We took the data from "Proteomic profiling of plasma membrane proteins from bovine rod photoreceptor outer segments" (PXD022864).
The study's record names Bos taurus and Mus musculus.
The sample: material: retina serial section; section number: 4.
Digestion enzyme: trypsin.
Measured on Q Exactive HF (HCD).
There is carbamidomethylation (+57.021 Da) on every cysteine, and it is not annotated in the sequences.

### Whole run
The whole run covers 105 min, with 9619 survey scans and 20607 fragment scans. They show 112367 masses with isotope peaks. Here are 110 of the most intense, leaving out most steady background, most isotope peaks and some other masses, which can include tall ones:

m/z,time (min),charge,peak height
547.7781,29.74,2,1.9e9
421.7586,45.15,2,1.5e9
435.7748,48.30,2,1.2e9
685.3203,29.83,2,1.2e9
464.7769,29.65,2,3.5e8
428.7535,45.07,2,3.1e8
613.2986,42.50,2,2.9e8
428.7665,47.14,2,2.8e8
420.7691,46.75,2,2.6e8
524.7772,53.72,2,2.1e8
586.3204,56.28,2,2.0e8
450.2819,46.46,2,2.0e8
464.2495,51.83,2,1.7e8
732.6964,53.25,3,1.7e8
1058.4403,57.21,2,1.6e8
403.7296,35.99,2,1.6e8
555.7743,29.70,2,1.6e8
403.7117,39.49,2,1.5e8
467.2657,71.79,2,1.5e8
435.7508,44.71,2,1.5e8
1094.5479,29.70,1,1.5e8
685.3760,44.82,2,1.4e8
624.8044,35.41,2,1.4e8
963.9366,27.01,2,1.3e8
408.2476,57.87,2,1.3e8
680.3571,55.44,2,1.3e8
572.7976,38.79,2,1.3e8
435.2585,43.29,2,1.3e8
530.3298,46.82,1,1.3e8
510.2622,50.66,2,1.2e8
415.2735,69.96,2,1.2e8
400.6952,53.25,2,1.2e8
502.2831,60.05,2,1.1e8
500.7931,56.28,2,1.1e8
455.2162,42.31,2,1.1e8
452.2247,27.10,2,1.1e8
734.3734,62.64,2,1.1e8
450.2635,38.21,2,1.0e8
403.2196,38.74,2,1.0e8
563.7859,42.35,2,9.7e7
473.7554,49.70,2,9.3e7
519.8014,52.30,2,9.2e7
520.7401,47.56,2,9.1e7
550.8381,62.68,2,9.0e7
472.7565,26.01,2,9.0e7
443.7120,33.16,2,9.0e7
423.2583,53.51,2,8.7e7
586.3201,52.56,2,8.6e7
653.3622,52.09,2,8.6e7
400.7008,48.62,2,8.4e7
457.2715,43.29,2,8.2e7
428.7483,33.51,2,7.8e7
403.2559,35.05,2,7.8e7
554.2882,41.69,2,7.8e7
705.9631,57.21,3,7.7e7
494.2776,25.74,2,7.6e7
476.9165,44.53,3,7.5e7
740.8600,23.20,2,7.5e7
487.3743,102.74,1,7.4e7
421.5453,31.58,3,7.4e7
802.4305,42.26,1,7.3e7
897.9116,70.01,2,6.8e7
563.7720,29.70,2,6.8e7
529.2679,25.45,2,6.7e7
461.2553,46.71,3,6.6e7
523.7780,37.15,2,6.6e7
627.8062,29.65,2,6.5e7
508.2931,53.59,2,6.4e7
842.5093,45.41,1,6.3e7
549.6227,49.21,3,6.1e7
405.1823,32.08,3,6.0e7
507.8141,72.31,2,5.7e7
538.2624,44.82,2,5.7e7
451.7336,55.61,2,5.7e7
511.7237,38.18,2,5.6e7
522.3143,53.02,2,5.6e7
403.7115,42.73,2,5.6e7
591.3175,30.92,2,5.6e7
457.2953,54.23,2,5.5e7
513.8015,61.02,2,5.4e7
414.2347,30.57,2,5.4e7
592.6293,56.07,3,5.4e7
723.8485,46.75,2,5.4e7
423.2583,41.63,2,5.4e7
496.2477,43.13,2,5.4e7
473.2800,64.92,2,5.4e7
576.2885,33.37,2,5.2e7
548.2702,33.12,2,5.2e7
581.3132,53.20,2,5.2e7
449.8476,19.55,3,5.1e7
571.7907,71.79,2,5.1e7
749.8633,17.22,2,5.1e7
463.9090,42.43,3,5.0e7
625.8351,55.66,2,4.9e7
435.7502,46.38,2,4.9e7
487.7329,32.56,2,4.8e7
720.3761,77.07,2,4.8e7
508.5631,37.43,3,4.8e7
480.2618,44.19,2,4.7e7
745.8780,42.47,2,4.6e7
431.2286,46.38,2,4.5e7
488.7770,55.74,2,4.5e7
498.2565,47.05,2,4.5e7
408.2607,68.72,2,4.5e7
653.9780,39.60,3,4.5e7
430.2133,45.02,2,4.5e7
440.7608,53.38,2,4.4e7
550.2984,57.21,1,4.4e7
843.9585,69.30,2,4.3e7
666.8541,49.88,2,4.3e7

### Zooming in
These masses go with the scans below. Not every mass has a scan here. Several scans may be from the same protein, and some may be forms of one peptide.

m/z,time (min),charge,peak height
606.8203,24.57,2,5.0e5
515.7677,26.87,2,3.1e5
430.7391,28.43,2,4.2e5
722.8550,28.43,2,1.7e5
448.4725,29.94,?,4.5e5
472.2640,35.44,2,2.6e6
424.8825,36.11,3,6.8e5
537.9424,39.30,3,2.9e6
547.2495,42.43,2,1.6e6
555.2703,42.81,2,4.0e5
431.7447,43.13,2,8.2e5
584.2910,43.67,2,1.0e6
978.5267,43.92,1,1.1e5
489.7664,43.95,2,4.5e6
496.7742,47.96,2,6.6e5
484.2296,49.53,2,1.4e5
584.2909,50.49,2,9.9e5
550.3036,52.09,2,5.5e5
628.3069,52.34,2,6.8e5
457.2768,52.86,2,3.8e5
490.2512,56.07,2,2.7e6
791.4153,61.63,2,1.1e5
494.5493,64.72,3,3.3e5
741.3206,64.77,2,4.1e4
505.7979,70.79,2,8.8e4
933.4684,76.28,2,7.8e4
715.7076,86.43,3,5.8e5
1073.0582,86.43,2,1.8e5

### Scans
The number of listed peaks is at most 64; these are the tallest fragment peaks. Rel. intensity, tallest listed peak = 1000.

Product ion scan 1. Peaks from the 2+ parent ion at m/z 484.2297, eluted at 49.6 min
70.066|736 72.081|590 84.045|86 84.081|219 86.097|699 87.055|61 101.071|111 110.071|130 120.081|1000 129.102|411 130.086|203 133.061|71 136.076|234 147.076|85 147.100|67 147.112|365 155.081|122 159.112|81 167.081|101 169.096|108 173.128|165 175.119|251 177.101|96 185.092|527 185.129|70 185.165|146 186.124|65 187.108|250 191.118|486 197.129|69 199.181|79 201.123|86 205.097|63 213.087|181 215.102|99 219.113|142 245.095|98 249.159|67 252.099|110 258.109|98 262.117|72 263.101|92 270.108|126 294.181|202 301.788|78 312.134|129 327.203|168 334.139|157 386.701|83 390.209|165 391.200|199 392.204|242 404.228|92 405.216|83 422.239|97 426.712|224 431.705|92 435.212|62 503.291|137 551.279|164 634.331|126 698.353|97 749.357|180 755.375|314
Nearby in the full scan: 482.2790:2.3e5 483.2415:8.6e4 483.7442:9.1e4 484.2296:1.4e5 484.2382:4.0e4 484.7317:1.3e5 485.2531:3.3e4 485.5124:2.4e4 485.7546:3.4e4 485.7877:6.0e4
Ranking: {"DPGFEQFK": "99%"}
Protein: Phosphatidylinositol glycan anchor biosynthesis, class G (Pigg, D3Z3Y1)
Peak annotations: 70.066 = imm(P), 84.045 = imm(E-H2O), 84.081 = imm(K-NH3), 101.071 = imm(Q), 120.081 = imm(F), 129.102 = y1-H2O, 130.086 = y1-NH3, 147.112 = y1, 185.092 = a2, 213.087 = b2, 252.099 = b3-H2O, 270.108 = b3, 294.181 = y2, 334.139 = internal-GFE, 404.228 = y3-H2O, 405.216 = y3-NH3, 422.239 = y3, 426.712 = y7(2+), 551.279 = y4, 698.353 = y5, 755.375 = y6

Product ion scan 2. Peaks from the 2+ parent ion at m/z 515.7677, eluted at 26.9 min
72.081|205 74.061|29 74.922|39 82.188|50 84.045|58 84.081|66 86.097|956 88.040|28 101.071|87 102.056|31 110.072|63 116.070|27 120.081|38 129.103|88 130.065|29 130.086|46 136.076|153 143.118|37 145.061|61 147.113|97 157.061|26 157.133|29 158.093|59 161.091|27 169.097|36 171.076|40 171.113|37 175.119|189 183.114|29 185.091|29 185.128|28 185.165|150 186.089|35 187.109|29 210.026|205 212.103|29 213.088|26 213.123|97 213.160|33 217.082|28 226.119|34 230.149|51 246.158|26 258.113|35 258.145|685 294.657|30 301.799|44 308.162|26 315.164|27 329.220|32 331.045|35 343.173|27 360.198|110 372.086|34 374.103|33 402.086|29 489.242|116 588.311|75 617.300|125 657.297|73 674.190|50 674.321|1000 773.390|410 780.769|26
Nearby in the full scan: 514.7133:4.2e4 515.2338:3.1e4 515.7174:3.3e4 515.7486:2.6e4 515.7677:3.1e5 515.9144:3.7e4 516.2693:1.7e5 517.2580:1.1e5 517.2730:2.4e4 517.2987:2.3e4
Ranking: {"SGLVGQENAR": "99%"}
Protein: RuvB-like 1 (Ruvbl1, P60122)
Peak annotations: 72.081 = imm(V), 84.045 = imm(E-H2O), 86.097 = imm(L/I), 101.071 = imm(Q), 102.056 = imm(E), 143.118 = internal-GL-CO, 145.061 = b2, 158.093 = y1-NH3, 171.113 = internal-GL, 175.119 = y1, 185.165 = internal-LV-CO, 186.089 = internal-GQ, 213.160 = internal-LV, 230.149 = a3, 246.158 = y2, 258.145 = b3, 343.173 = y3-NH3, 360.198 = y3, 489.242 = y4, 617.300 = y5, 657.297 = y6-NH3, 674.321 = y6, 773.390 = y7

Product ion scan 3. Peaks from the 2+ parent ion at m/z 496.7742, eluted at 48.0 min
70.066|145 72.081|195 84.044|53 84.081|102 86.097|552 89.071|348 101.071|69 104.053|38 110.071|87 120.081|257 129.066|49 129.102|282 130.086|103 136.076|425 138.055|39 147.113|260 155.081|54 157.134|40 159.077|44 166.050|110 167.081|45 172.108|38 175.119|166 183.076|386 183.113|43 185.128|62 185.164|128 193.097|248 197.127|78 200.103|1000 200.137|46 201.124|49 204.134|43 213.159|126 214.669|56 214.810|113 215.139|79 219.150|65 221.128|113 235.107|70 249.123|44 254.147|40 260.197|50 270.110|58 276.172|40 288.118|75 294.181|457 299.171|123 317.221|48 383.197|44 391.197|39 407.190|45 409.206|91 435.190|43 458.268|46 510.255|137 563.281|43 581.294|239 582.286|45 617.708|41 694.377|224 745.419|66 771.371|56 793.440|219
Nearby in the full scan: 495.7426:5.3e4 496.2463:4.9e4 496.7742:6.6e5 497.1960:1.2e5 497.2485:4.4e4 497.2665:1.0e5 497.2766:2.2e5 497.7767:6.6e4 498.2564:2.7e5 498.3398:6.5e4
Ranking: {"AQVIATDFK": "99%"}
Protein: Phosphatidylinositol glycan anchor biosynthesis, class G (Pigg, D3Z3Y1)
Peak annotations: 72.081 = imm(V), 84.044 = imm(Q-NH3), 84.081 = imm(K-NH3), 86.097 = imm(L/I), 101.071 = imm(Q), 120.081 = imm(F), 129.102 = y1-H2O, 130.086 = y1-NH3, 147.113 = y1, 157.134 = internal-IA-CO, 172.108 = a2, 183.076 = b2-NH3, 185.128 = internal-IA, 185.164 = internal-VI-CO, 200.103 = b2, 213.159 = internal-VI, 270.110 = internal-ATD-H2O, 276.172 = y2-H2O, 288.118 = internal-ATD, 294.181 = y2, 299.171 = b3, 391.197 = y3-H2O, 409.206 = y3, 435.190 = internal-ATDF, 510.255 = y4, 563.281 = y5-H2O, 581.294 = y5, 694.377 = y6, 793.440 = y7

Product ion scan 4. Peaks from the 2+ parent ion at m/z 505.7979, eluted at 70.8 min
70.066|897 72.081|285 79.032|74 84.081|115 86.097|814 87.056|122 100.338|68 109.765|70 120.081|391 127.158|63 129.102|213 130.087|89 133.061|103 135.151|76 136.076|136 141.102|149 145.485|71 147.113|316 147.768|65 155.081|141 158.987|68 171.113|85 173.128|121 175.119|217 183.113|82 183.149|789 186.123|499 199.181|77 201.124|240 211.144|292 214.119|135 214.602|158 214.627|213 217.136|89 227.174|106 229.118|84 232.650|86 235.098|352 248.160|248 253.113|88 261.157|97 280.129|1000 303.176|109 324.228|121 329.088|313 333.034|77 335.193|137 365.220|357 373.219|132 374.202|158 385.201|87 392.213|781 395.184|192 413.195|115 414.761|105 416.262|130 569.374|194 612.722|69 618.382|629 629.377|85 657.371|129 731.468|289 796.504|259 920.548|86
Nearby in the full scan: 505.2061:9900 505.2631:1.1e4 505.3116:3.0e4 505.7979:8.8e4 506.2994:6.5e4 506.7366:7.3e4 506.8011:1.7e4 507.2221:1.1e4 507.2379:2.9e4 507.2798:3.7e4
Ranking: {"[Gln->pyro-Glu]-QAPLLIGSTK": "99%"}
Protein: Fatty acid synthase (Fasn, P19096)
Peak annotations: 70.066 = imm(P), 84.081 = imm(K-NH3), 86.097 = imm(L/I), 129.102 = y1-H2O, 130.087 = y1-NH3, 147.113 = y1, 155.081 = a2, 171.113 = internal-IG, 183.149 = internal-PL-CO, 199.181 = internal-LL-CO, 211.144 = internal-PL, 227.174 = internal-LL, 248.160 = y2, 280.129 = b3, 324.228 = internal-PLL, 335.193 = y3, 374.202 = y4-H2O, 392.213 = y4, 414.761 = y8(2+), 618.382 = y6, 731.468 = y7

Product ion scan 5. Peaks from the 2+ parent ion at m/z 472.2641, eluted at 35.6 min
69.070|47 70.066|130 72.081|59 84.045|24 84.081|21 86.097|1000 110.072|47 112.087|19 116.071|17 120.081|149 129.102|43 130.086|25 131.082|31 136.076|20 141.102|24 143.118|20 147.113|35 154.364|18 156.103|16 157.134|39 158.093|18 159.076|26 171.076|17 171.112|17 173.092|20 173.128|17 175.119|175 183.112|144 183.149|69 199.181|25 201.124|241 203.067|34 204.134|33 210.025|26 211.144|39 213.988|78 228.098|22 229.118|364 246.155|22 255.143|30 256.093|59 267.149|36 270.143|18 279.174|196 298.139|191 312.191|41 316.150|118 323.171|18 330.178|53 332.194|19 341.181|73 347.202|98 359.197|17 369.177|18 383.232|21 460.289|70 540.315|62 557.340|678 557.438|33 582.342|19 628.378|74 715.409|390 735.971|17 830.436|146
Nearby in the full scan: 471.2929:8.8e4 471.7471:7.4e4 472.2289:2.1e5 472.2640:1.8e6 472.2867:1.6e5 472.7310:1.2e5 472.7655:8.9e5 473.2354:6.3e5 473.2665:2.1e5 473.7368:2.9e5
Ranking: {"IDSAPITAR": "99%"}
Protein: Pyruvate kinase PKM (Pkm, P52480)
Peak annotations: 70.066 = imm(P), 86.097 = imm(L/I), 112.087 = imm(R-NH3), 131.082 = internal-SA-CO, 158.093 = y1-NH3, 159.076 = internal-SA, 173.092 = internal-TA, 175.119 = y1, 183.149 = internal-PI-CO, 201.124 = a2, 203.067 = internal-DS, 211.144 = internal-PI, 229.118 = b2, 246.155 = y2, 279.174 = y5(2+), 298.139 = b3-H2O, 312.191 = internal-PIT, 316.150 = b3, 330.178 = y3-NH3, 347.202 = y3, 369.177 = b4-H2O, 383.232 = internal-APIT, 460.289 = y4, 540.315 = y5-NH3, 557.340 = y5, 628.378 = y6, 715.409 = y7, 830.436 = y8

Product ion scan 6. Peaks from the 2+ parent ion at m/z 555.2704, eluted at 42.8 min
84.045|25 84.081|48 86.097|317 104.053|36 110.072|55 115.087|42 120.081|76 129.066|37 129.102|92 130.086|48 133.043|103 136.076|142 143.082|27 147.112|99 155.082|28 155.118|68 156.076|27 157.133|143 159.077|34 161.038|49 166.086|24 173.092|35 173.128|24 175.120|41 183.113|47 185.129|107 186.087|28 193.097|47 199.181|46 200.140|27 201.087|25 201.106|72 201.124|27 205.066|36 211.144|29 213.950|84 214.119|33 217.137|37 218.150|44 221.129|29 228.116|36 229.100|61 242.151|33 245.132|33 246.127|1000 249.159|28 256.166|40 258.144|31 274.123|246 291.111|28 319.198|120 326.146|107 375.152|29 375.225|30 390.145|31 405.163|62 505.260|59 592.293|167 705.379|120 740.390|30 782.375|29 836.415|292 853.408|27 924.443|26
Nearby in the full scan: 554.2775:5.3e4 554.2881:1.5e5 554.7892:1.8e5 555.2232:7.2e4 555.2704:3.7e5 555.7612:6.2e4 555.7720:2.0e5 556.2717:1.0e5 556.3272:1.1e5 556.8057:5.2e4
Ranking: {"CIMLSGETAK": "99%"}
Protein: Pyruvate kinase PKM (Pkm, P52480) (or a close relative)
Peak annotations: 84.045 = imm(E-H2O), 84.081 = imm(K-NH3), 86.097 = imm(L/I), 104.053 = imm(M), 129.102 = y1-H2O, 130.086 = y1-NH3, 133.043 = a1, 147.112 = y1, 155.082 = internal-TA-H2O, 173.092 = internal-TA, 200.140 = y2-H2O, 201.124 = y2-NH3, 217.137 = internal-IM-CO, 218.150 = y2, 245.132 = internal-IM, 246.127 = a2, 258.144 = internal-LSG, 274.123 = b2, 319.198 = y3, 375.152 = internal-SGET, 405.163 = b3, 505.260 = y5, 592.293 = y6, 705.379 = y7, 836.415 = y8

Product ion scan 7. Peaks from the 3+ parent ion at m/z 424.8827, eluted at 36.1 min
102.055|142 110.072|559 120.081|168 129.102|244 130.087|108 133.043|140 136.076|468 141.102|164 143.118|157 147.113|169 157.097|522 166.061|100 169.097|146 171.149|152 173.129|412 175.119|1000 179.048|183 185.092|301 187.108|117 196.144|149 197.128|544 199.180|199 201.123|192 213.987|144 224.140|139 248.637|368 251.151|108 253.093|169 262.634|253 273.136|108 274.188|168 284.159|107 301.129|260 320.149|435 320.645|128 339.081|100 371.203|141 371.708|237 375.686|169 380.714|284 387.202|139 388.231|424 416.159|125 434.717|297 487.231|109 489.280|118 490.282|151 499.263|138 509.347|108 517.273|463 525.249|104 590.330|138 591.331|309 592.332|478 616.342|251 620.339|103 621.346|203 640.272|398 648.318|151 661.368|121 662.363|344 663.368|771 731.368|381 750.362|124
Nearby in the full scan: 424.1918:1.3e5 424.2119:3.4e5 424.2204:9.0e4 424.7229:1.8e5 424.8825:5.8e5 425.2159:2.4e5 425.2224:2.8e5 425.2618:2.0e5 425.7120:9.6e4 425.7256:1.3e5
Ranking: {"QLYHDVENVR": "99%"}
Protein: ELMO domain-containing protein 2 (Elmod2, Q8BGF6)
Peak annotations: 102.055 = imm(E), 110.072 = imm(H), 136.076 = imm(Y), 175.119 = y1, 224.140 = b2-H2O, 262.634 = b4-H2O(2+), 274.188 = y2, 320.149 = b5-H2O(2+), 371.203 = y3-NH3, 387.202 = b3-H2O, 388.231 = y3, 416.159 = internal-YHD, 434.717 = y7(2+), 499.263 = y4-H2O, 517.273 = y4, 525.249 = b4-NH3, 616.342 = y5, 640.272 = b5-NH3, 731.368 = y6

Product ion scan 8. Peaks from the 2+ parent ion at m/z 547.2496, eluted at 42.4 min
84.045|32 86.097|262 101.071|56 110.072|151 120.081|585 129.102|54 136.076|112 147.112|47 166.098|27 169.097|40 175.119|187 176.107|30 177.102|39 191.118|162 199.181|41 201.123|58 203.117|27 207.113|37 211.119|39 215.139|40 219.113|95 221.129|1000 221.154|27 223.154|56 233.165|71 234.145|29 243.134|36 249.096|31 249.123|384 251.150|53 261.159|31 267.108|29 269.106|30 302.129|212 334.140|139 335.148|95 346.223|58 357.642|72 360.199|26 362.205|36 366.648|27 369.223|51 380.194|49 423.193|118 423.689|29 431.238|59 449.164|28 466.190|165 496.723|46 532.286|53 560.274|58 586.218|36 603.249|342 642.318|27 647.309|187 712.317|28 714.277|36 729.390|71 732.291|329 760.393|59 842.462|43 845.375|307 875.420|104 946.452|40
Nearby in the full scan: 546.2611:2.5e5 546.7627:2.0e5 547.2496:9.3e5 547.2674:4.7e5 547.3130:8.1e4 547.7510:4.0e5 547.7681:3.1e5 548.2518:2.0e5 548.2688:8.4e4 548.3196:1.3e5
Ranking: {"TFLEHMCR": "99%"}
Protein: Pyruvate kinase PKM (Pkm, P52480)
Peak annotations: 84.045 = imm(E-H2O), 86.097 = imm(L/I), 110.072 = imm(H), 120.081 = imm(F), 175.119 = y1, 215.139 = internal-LE-CO, 221.129 = a2, 233.165 = internal-FL-CO, 243.134 = internal-LE, 249.096 = internal-EH-H2O, 249.123 = b2, 261.159 = internal-FL, 267.108 = internal-EH, 269.106 = internal-HM, 302.129 = y4(2+), 335.148 = y2, 357.642 = y5-H2O(2+), 362.205 = b3, 366.648 = y5(2+), 380.194 = internal-LEH, 423.193 = y6(2+), 449.164 = y3-NH3, 466.190 = y3, 496.723 = y7(2+), 586.218 = y4-NH3, 603.249 = y4, 714.277 = y5-H2O, 732.291 = y5, 845.375 = y6

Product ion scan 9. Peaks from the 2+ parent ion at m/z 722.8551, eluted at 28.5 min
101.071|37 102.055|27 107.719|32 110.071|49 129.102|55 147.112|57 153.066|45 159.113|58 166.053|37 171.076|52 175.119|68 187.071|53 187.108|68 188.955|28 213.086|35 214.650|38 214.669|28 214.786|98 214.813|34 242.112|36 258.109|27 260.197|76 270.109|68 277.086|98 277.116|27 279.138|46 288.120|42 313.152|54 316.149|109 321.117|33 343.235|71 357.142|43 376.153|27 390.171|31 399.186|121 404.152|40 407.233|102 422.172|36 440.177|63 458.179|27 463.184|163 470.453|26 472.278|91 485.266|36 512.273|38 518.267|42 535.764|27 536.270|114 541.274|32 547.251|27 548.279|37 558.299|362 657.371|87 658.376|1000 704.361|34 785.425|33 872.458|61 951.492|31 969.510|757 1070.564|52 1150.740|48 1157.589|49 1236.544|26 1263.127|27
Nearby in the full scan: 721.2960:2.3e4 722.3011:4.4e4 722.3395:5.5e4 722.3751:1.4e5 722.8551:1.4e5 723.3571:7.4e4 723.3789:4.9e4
Ranking: {"EGTSTPSQVPAGGTR": "99%"}
Protein: Sterile alpha motif domain-containing protein 11 (Samd11, Q1RNF8)
Peak annotations: 101.071 = imm(Q), 102.055 = a1, 175.119 = y1, 187.071 = b2, 270.109 = b3-H2O, 288.120 = b3, 313.152 = internal-PSQ, 357.142 = b4-H2O, 541.274 = y6-NH3, 558.299 = y6, 657.371 = y7, 785.425 = y8, 872.458 = y9, 951.492 = y10-H2O, 969.510 = y10, 1070.564 = y11, 1157.589 = y12

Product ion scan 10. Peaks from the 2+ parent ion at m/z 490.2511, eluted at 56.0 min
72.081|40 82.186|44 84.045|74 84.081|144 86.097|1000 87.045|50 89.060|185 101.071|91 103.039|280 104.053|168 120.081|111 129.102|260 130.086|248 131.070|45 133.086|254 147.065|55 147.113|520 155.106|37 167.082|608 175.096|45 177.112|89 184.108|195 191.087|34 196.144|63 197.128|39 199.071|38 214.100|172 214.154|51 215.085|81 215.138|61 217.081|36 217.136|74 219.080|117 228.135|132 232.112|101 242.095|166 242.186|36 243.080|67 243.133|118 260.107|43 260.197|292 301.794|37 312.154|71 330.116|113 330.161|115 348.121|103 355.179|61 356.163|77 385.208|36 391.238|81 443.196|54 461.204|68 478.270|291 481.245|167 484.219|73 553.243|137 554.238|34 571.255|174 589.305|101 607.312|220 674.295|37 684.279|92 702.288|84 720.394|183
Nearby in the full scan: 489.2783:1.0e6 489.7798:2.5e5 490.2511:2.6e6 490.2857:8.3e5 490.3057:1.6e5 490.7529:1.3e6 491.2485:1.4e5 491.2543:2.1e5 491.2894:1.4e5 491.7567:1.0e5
Ranking: {"QMLESMIK": "99%"}
Protein: Pyruvate kinase PKM (Pkm, P52480)
Peak annotations: 84.045 = imm(E-H2O), 84.081 = imm(K-NH3), 86.097 = imm(L/I), 101.071 = a1, 104.053 = imm(M), 129.102 = y1-H2O, 130.086 = y1-NH3, 147.113 = y1, 191.087 = internal-SM-CO, 199.071 = internal-ES-H2O, 215.138 = internal-LE-CO, 217.081 = internal-ES, 219.080 = internal-SM, 232.112 = a2, 242.095 = b2-H2O, 242.186 = y2-H2O, 243.080 = b2-NH3, 243.133 = internal-LE, 260.107 = b2, 260.197 = y2, 348.121 = internal-ESM, 355.179 = b3-H2O, 356.163 = b3-NH3, 391.238 = y3, 461.204 = internal-MLES, 478.270 = y4, 481.245 = prec-H2O(2+), 484.219 = b4-H2O, 571.255 = b5-H2O, 589.305 = y5-H2O, 607.312 = y5, 720.394 = y6

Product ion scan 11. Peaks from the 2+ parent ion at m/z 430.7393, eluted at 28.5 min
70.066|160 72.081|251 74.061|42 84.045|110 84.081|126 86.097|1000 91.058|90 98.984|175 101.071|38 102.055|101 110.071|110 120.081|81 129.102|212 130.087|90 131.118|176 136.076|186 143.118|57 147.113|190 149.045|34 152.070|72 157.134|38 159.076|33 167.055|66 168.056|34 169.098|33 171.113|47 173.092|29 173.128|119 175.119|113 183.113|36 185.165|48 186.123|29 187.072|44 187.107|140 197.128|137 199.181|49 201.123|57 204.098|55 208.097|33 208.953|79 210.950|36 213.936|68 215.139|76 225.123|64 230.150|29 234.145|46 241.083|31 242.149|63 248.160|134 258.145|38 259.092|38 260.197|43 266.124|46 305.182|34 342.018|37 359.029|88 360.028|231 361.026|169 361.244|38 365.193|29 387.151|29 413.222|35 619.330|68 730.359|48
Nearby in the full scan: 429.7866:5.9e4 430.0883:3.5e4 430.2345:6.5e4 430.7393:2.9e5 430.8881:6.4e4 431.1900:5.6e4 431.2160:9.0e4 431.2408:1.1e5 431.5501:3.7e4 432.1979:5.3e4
Ranking: {"LQEEITK": "35%"}
Peak annotations: 74.061 = imm(T), 84.045 = imm(E-H2O), 84.081 = imm(K-NH3), 86.097 = imm(L/I), 101.071 = imm(Q), 102.055 = imm(E), 129.102 = y1-H2O, 130.087 = y1-NH3, 147.113 = y1, 225.123 = b2-NH3, 230.150 = y2-H2O, 242.149 = b2, 248.160 = y2, 361.244 = y3, 365.193 = y6-H2O(2+), 387.151 = internal-QEE, 619.330 = y5, 730.359 = y6-NH3

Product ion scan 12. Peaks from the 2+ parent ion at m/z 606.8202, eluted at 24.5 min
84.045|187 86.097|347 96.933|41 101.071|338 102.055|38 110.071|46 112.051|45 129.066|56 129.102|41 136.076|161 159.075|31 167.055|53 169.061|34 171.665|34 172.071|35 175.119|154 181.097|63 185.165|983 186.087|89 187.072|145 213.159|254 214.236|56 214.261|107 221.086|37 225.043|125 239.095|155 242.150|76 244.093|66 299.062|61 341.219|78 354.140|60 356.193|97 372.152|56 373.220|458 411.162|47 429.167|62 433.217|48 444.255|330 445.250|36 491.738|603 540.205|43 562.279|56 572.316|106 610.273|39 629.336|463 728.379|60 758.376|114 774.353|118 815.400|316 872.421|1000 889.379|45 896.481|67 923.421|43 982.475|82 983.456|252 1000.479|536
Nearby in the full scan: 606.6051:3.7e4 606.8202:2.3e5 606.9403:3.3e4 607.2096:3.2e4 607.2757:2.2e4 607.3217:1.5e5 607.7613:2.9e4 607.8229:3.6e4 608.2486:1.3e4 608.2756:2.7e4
Ranking: {"VIQGGEGQAPTR": "90%", "VLQGGEGQAPTR": "10%"}
Mass alone cannot separate the I and L versions.
Protein: Acetyl-CoA acetyltransferase, mitochondrial (Acat1, Q8QZT1)
Peak annotations under the best match: 84.045 = imm(E-H2O), 86.097 = imm(L/I), 101.071 = imm(Q), 102.055 = imm(E), 159.075 = internal-GE-CO, 169.061 = internal-GE-H2O, 175.119 = y1, 185.165 = a2, 186.087 = internal-QG, 187.072 = internal-GE, 213.159 = b2, 242.150 = internal-IQ, 244.093 = internal-GGE, 341.219 = b3, 356.193 = y3-NH3, 372.152 = internal-QGGE, 373.220 = y3, 444.255 = y4, 491.738 = y10-H2O(2+), 572.316 = y5, 629.336 = y6, 758.376 = y7, 815.400 = y8, 872.421 = y9, 982.475 = y10-H2O, 983.456 = y10-NH3, 1000.479 = y10

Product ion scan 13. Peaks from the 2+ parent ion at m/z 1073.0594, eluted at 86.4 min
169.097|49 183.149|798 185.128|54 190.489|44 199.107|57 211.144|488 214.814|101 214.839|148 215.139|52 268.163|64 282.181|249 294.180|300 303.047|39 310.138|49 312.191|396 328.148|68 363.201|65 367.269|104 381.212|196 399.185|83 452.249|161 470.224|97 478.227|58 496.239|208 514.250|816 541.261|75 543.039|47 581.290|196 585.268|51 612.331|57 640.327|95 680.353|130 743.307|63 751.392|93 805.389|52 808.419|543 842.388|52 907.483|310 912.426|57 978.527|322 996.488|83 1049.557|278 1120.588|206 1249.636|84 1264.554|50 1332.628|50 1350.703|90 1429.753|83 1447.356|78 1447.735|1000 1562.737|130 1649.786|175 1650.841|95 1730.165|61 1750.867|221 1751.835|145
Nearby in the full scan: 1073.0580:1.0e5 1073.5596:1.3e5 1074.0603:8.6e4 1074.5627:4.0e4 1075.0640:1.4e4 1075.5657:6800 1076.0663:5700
Ranking: {"LAPITSDPTEAAAVGAVEASFK": "99%"}
Protein: Pyruvate kinase PKM (Pkm, P52480)
Peak annotations: 169.097 = internal-AP, 183.149 = internal-PI-CO, 185.128 = b2, 199.107 = internal-PT, 211.144 = internal-PI, 215.139 = internal-IT, 282.181 = b3, 294.180 = y2, 310.138 = internal-PTE-H2O, 312.191 = internal-PIT, 328.148 = internal-PTE, 363.201 = y3-H2O, 381.212 = y3, 399.185 = internal-PTEA, 452.249 = y4, 470.224 = internal-PTEAA, 514.250 = internal-PITSD, 541.261 = internal-PTEAAA, 581.290 = y5, 680.353 = y6, 751.392 = y7, 808.419 = y8, 907.483 = y9, 978.527 = y10, 1049.557 = y11, 1120.588 = y12, 1249.636 = y13, 1350.703 = y14, 1447.735 = y15, 1649.786 = y17, 1750.867 = y18

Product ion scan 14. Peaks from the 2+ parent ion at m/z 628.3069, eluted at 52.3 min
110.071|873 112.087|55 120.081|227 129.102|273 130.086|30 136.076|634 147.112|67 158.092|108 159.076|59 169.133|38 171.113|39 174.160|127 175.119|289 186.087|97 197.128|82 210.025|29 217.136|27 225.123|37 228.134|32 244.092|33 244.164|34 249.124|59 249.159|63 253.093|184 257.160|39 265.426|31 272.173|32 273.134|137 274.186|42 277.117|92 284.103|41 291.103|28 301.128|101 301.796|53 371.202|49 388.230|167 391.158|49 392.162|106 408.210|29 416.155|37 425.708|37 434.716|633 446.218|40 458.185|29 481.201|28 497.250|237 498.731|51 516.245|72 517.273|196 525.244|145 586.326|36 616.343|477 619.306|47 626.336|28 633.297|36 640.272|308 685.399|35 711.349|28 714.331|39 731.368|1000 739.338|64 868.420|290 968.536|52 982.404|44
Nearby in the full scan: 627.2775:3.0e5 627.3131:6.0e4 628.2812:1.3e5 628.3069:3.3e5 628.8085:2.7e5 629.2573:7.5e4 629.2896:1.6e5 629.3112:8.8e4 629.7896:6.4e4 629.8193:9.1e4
Compared with scan 7, this peptide measures about 17.03 Da lighter. Recurring here: that scan's y1, y2, y3, y4, y5, y6 and y7(2+).
Ranking: {"[Gln->pyro-Glu]-QLYHDVENVR": "99%"}
Protein: ELMO domain-containing protein 2 (Elmod2, Q8BGF6)
Peak annotations: 110.071 = imm(H), 112.087 = imm(R-NH3), 136.076 = imm(Y), 158.092 = y1-NH3, 175.119 = y1, 197.128 = a2, 225.123 = b2, 244.092 = internal-EN, 253.093 = internal-HD, 257.160 = y2-NH3, 273.134 = internal-YH-CO, 274.186 = y2, 301.128 = internal-YH, 371.202 = y3-NH3, 388.230 = y3, 416.155 = internal-YHD, 425.708 = y7-H2O(2+), 434.716 = y7(2+), 458.185 = internal-DVEN, 481.201 = internal-HDVE, 497.250 = a4, 516.245 = y8(2+), 517.273 = y4, 525.244 = b4, 616.343 = y5, 619.306 = prec-H2O(2+), 640.272 = b5, 711.349 = a6, 731.368 = y6, 739.338 = b6, 868.420 = y7

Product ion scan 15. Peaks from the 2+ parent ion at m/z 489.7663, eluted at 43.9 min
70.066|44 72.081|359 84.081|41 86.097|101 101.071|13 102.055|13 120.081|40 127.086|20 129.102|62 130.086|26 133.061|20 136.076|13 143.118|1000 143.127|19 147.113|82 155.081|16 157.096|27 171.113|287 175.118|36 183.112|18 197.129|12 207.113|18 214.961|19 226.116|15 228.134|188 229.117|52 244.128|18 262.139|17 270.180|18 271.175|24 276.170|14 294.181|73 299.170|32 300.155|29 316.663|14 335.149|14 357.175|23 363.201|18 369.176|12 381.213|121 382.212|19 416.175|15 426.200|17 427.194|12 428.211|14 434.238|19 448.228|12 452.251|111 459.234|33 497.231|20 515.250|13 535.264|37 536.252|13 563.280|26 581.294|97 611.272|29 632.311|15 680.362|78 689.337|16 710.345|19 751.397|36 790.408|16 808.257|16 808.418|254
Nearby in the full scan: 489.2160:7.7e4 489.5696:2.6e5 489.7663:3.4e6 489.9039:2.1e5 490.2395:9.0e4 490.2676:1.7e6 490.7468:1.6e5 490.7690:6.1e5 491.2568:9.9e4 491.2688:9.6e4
Against scan 13, this peptide measures about 1166.59 Da lighter. The peaks in common include scan 13's y2, y3, y4, y5, y6, y7 and y8.
Ranking: {"AVGAVEASFK": "99%"}
Protein: Pyruvate kinase PKM (Pkm, P52480)
Peak annotations: 72.081 = imm(V), 84.081 = imm(K-NH3), 102.055 = imm(E), 120.081 = imm(F), 129.102 = y1-H2O, 130.086 = y1-NH3, 143.118 = a2, 147.113 = y1, 157.096 = internal-VG, 171.113 = b2, 228.134 = b3, 229.117 = internal-VE, 271.175 = a4, 276.170 = y2-H2O, 294.181 = y2, 299.170 = b4, 300.155 = internal-AVE, 357.175 = internal-GAVE, 363.201 = y3-H2O, 381.213 = y3, 434.238 = y4-H2O, 452.251 = y4, 563.280 = y5-H2O, 581.294 = y5, 680.362 = y6, 751.397 = y7, 790.408 = y8-H2O, 808.418 = y8

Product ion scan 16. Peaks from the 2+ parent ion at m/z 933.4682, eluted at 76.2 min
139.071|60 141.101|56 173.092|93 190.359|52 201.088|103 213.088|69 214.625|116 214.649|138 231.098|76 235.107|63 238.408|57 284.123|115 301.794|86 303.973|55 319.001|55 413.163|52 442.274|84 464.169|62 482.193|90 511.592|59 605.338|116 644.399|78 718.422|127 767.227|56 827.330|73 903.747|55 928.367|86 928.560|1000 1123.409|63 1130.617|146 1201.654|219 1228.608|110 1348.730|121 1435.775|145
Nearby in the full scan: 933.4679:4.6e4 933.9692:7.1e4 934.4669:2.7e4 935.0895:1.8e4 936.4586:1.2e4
Ranking: {"EATESFASDPILYRPVA": "99%"}
Protein: Pyruvate kinase PKM (Pkm, P52480)
Peak annotations: 173.092 = a2, 201.088 = b2, 213.088 = internal-DP, 231.098 = internal-TE, 235.107 = internal-SF, 284.123 = b3-H2O, 413.163 = b4-H2O, 442.274 = y4, 605.338 = y5, 718.422 = y6, 928.560 = y8, 1130.617 = y10, 1201.654 = y11, 1348.730 = y12

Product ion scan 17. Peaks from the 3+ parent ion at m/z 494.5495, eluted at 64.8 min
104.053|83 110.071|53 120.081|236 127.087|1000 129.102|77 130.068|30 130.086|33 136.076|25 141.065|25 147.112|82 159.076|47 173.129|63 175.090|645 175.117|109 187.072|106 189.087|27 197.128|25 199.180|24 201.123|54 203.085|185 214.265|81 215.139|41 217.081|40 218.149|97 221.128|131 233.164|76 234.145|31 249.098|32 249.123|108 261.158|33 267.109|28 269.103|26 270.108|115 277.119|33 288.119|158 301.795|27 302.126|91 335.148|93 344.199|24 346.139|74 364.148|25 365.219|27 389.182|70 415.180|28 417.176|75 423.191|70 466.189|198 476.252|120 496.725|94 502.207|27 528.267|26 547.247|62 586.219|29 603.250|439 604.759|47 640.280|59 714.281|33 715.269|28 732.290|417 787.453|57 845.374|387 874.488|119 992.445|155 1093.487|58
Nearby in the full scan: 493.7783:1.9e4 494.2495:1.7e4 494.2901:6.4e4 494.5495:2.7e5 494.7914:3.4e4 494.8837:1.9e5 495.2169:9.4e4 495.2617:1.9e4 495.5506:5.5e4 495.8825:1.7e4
Compared with scan 8, this peptide measures about 388.14 Da heavier. Shared peaks include scan 8's y2, y3, y4, y4(2+), y5, y6, y6(2+) and y7(2+).
Ranking: {"AMADTFLEHMCR": "99%"}
Protein: Pyruvate kinase PKM (Pkm, P52480)
Peak annotations: 104.053 = imm(M), 110.071 = imm(H), 120.081 = imm(F), 159.076 = internal-AD-CO, 175.090 = a2, 175.117 = y1, 187.072 = internal-AD, 189.087 = internal-DT-CO, 203.085 = b2, 217.081 = internal-DT, 221.128 = internal-TF-CO, 233.164 = internal-FL-CO, 249.098 = internal-EH-H2O, 249.123 = internal-TF, 261.158 = internal-FL, 267.109 = internal-EH, 270.108 = internal-ADT-H2O, 288.119 = internal-ADT, 302.126 = y4(2+), 335.148 = y2, 346.139 = internal-DTF-H2O, 364.148 = internal-DTF, 423.191 = y6(2+), 466.189 = y3, 496.725 = y7(2+), 547.247 = y8(2+), 586.219 = y4-NH3, 603.250 = y4, 604.759 = y9(2+), 640.280 = y10(2+), 714.281 = y5-H2O, 715.269 = y5-NH3, 732.290 = y5, 845.374 = y6, 992.445 = y7, 1093.487 = y8

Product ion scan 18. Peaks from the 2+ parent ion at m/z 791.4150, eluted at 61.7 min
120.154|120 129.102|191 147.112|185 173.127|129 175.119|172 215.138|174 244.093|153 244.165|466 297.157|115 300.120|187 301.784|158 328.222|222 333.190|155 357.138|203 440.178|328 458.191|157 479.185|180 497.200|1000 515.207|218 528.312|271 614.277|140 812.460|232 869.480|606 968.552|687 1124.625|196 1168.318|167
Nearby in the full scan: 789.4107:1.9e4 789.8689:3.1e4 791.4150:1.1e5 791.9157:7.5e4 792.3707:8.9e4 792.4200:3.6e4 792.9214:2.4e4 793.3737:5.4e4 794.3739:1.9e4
Ranking: {"[Acetyl]-AADGTGVVGGGAVGGGLPK": "99%"}
Protein: Choline/ethanolamine kinase (Chkb, O55229)
Peak annotations: 129.102 = y1-H2O, 147.112 = y1, 244.093 = internal-ADG, 244.165 = y2, 300.120 = b3, 357.138 = b4, 440.178 = b5-H2O, 458.191 = b5, 497.200 = b6-H2O, 515.207 = b6, 528.312 = y6, 614.277 = b7, 812.460 = y10, 869.480 = y11, 968.552 = y12

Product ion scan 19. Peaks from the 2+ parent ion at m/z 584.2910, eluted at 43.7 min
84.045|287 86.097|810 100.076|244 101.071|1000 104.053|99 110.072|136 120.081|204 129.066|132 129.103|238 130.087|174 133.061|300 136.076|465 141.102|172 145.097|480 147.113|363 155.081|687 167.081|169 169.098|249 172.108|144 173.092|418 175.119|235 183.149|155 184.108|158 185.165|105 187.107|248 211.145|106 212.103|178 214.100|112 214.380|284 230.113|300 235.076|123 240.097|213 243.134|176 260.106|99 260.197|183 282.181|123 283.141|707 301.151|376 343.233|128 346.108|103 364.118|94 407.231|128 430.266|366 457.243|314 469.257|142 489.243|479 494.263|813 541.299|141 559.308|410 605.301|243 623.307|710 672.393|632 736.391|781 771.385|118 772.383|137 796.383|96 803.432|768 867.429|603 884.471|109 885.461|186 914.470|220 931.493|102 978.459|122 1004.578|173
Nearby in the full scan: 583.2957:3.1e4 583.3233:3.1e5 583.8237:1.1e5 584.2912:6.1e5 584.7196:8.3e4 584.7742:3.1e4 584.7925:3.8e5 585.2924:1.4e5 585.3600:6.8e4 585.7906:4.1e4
Ranking: {"ATQMLESM[Oxidation]IK": "99%"}
Protein: Pyruvate kinase PKM (Pkm, P52480)
Peak annotations: 84.045 = imm(E-H2O), 86.097 = imm(L/I), 101.071 = imm(Q), 104.053 = imm(M), 129.103 = y1-H2O, 130.087 = y1-NH3, 145.097 = a2, 147.113 = y1, 155.081 = b2-H2O, 173.092 = b2, 212.103 = internal-TQ-H2O, 230.113 = internal-TQ, 235.076 = internal-SM[Oxidation], 243.134 = internal-LE, 260.106 = internal-QM, 260.197 = y2, 283.141 = b3-H2O, 301.151 = b3, 343.233 = y3-CH4SO, 346.108 = internal-ESM[Oxidation]-H2O, 364.118 = internal-ESM[Oxidation], 407.231 = y3, 430.266 = y4-CH4SO, 489.243 = y8-H2O(2+), 494.263 = y4, 559.308 = y5-CH4SO, 605.301 = y5-H2O, 623.307 = y5, 672.393 = y6-CH4SO, 736.391 = y6, 803.432 = y7-CH4SO, 867.429 = y7, 931.493 = y8-CH4SO, 978.459 = y8-NH3

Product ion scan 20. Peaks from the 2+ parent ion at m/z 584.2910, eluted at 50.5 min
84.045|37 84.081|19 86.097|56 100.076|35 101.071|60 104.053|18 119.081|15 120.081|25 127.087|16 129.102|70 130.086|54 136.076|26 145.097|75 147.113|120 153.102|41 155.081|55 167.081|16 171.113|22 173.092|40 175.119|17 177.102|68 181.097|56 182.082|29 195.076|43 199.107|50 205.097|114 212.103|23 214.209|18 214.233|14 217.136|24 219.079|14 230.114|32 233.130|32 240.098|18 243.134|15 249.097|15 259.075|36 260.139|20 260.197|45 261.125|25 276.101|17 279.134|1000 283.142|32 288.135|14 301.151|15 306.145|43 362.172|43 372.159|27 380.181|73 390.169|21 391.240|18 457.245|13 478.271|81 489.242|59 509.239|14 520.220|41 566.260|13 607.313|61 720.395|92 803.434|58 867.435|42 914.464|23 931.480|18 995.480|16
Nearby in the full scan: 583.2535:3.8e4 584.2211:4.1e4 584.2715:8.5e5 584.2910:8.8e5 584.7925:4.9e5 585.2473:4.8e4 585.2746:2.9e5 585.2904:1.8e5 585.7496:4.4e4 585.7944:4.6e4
Same precursor as scan 19, but 7 min later. A modification may sit on another residue here, which would move the fragments between the two sites. Recurring here: that scan's b2, b3, y1, y2 and y7.
Ranking: {"ATQM[Oxidation]LESMIK": "99%"}
Protein: Pyruvate kinase PKM (Pkm, P52480)
Peak annotations: 84.045 = imm(E-H2O), 84.081 = imm(K-NH3), 86.097 = imm(L/I), 101.071 = imm(Q), 104.053 = imm(M), 129.102 = y1-H2O, 130.086 = y1-NH3, 145.097 = a2, 147.113 = y1, 155.081 = b2-H2O, 173.092 = b2, 260.197 = y2, 283.142 = b3-H2O, 301.151 = b3, 372.159 = internal-M[Oxidation]LE-H2O, 390.169 = internal-M[Oxidation]LE, 391.240 = y3, 478.271 = y4, 489.242 = y8-H2O(2+), 607.313 = y5, 720.395 = y6, 803.434 = y7-CH4SO, 867.435 = y7, 995.480 = y8

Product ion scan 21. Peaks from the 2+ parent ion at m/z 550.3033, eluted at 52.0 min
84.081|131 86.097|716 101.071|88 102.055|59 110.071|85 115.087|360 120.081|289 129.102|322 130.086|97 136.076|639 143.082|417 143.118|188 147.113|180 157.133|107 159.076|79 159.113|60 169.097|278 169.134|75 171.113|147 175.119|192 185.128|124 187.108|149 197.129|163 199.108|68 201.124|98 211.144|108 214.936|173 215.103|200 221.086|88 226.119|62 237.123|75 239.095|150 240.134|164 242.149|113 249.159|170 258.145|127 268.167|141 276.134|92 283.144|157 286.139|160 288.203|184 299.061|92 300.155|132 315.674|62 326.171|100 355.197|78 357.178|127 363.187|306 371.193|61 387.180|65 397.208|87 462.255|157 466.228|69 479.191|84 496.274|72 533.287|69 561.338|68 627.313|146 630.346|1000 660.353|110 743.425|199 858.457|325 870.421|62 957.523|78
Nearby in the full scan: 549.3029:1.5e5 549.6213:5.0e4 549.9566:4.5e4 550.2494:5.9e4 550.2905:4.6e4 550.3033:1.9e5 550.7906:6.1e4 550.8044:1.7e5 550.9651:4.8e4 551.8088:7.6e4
Ranking: {"AAVDLPAVSEK": "99%"}
Protein: Pyruvate kinase PKM (Pkm, P52480)
Peak annotations: 84.081 = imm(K-NH3), 86.097 = imm(L/I), 102.055 = imm(E), 115.087 = a2, 129.102 = y1-H2O, 130.086 = y1-NH3, 143.082 = b2, 143.118 = internal-AV-CO, 147.113 = y1, 159.113 = internal-VS-CO, 169.097 = internal-PA, 171.113 = internal-AV, 187.108 = internal-VS, 211.144 = internal-LP, 215.103 = internal-VD, 242.149 = b3, 258.145 = y2-H2O, 268.167 = internal-PAV, 286.139 = internal-AVD, 315.674 = y6(2+), 326.171 = internal-DLP, 355.197 = internal-PAVS, 357.178 = b4, 363.187 = y3, 397.208 = internal-DLPA, 462.255 = y4, 533.287 = y5, 630.346 = y6, 743.425 = y7, 858.457 = y8, 957.523 = y9

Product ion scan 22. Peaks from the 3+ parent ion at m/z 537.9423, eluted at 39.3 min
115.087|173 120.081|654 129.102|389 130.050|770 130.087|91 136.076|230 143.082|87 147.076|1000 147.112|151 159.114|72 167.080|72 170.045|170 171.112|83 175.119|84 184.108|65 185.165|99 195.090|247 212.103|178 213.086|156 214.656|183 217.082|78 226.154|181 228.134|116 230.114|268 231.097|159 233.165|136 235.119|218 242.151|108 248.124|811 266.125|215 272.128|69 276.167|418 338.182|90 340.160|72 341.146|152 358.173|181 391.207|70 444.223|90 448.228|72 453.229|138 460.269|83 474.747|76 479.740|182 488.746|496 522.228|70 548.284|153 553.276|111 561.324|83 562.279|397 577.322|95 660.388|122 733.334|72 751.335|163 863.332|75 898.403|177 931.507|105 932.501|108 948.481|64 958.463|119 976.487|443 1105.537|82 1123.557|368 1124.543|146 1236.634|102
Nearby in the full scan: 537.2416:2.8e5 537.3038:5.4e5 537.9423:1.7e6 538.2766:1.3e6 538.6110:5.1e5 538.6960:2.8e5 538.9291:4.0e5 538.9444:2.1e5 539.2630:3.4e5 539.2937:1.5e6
Ranking: {"PKPHSEAGTAFIQTQ": "95%"}
Protein: Pyruvate kinase PKM (Pkm, P52480)
Peak annotations: 120.081 = imm(F), 130.050 = y1-NH3, 147.076 = y1, 217.082 = internal-SE, 226.154 = b2, 230.114 = y2-H2O, 231.097 = y2-NH3, 235.119 = internal-PH, 242.151 = internal-IQ, 248.124 = y2, 358.173 = y3-H2O, 444.223 = b9-H2O(2+), 453.229 = b9(2+), 460.269 = b4, 479.740 = b10-H2O(2+), 488.746 = b10(2+), 522.228 = internal-PHSEA, 553.276 = b11-H2O(2+), 562.279 = b11(2+), 958.463 = b10-H2O, 976.487 = b10, 1105.537 = b11-H2O, 1123.557 = b11, 1236.634 = b12

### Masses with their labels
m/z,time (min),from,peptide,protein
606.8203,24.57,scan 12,VIQGGEGQAPTR,Acat1
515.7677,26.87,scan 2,SGLVGQENAR,Ruvbl1
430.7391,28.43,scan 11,LQEEITK (only a guess),-
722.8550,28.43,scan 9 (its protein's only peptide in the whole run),EGTSTPSQVPAGGTR,Samd11 (rests on one peptide)
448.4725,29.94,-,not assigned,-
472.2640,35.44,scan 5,IDSAPITAR,Pkm
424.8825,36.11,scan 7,QLYHDVENVR,Elmod2
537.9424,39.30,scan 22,PKPHSEAGTAFIQTQ,Pkm
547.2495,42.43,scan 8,TFLEHMCR,Pkm
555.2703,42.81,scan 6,CIMLSGETAK,Pkm (or a close relative)
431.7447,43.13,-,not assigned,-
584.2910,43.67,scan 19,ATQMLESM[Oxidation]IK,Pkm
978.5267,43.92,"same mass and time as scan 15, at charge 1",AVGAVEASFK,Pkm
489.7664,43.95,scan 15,AVGAVEASFK,Pkm
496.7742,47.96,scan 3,AQVIATDFK,Pigg
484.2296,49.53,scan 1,DPGFEQFK,Pigg
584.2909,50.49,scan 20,ATQM[Oxidation]LESMIK,Pkm
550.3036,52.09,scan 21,AAVDLPAVSEK,Pkm
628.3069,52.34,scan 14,[Gln->pyro-Glu]-QLYHDVENVR,Elmod2
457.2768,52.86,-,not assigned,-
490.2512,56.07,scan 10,QMLESMIK,Pkm
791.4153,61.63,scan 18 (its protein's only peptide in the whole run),[Acetyl]-AADGTGVVGGGAVGGGLPK,Chkb (rests on one peptide)
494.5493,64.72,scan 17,AMADTFLEHMCR,Pkm
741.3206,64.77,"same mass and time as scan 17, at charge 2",AMADTFLEHMCR,Pkm
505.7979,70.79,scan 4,[Gln->pyro-Glu]-QAPLLIGSTK,Fasn
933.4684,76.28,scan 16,EATESFASDPILYRPVA,Pkm
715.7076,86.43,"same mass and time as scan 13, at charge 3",LAPITSDPTEAAAVGAVEASFK,Pkm
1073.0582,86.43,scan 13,LAPITSDPTEAAAVGAVEASFK,Pkm

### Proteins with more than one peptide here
- Scans 1 and 3: 2 peptides of Phosphatidylinositol glycan anchor biosynthesis, class G (Pigg, D3Z3Y1). These scans cover residues 372-379 and 781-789 of its 983 residues.
- Scans 5, 6, 8, 10, 13, 15, 16, 17, 19, 20, 21 and 22: 11 peptides of Pyruvate kinase PKM (Pkm, P52480). These scans cover residues 2-16, 21-32, 35-43, 93-109, 214-224, 327-336, 358-367 and 401-422 of its 531 residues. 1 of the peptides could also come from a close relative.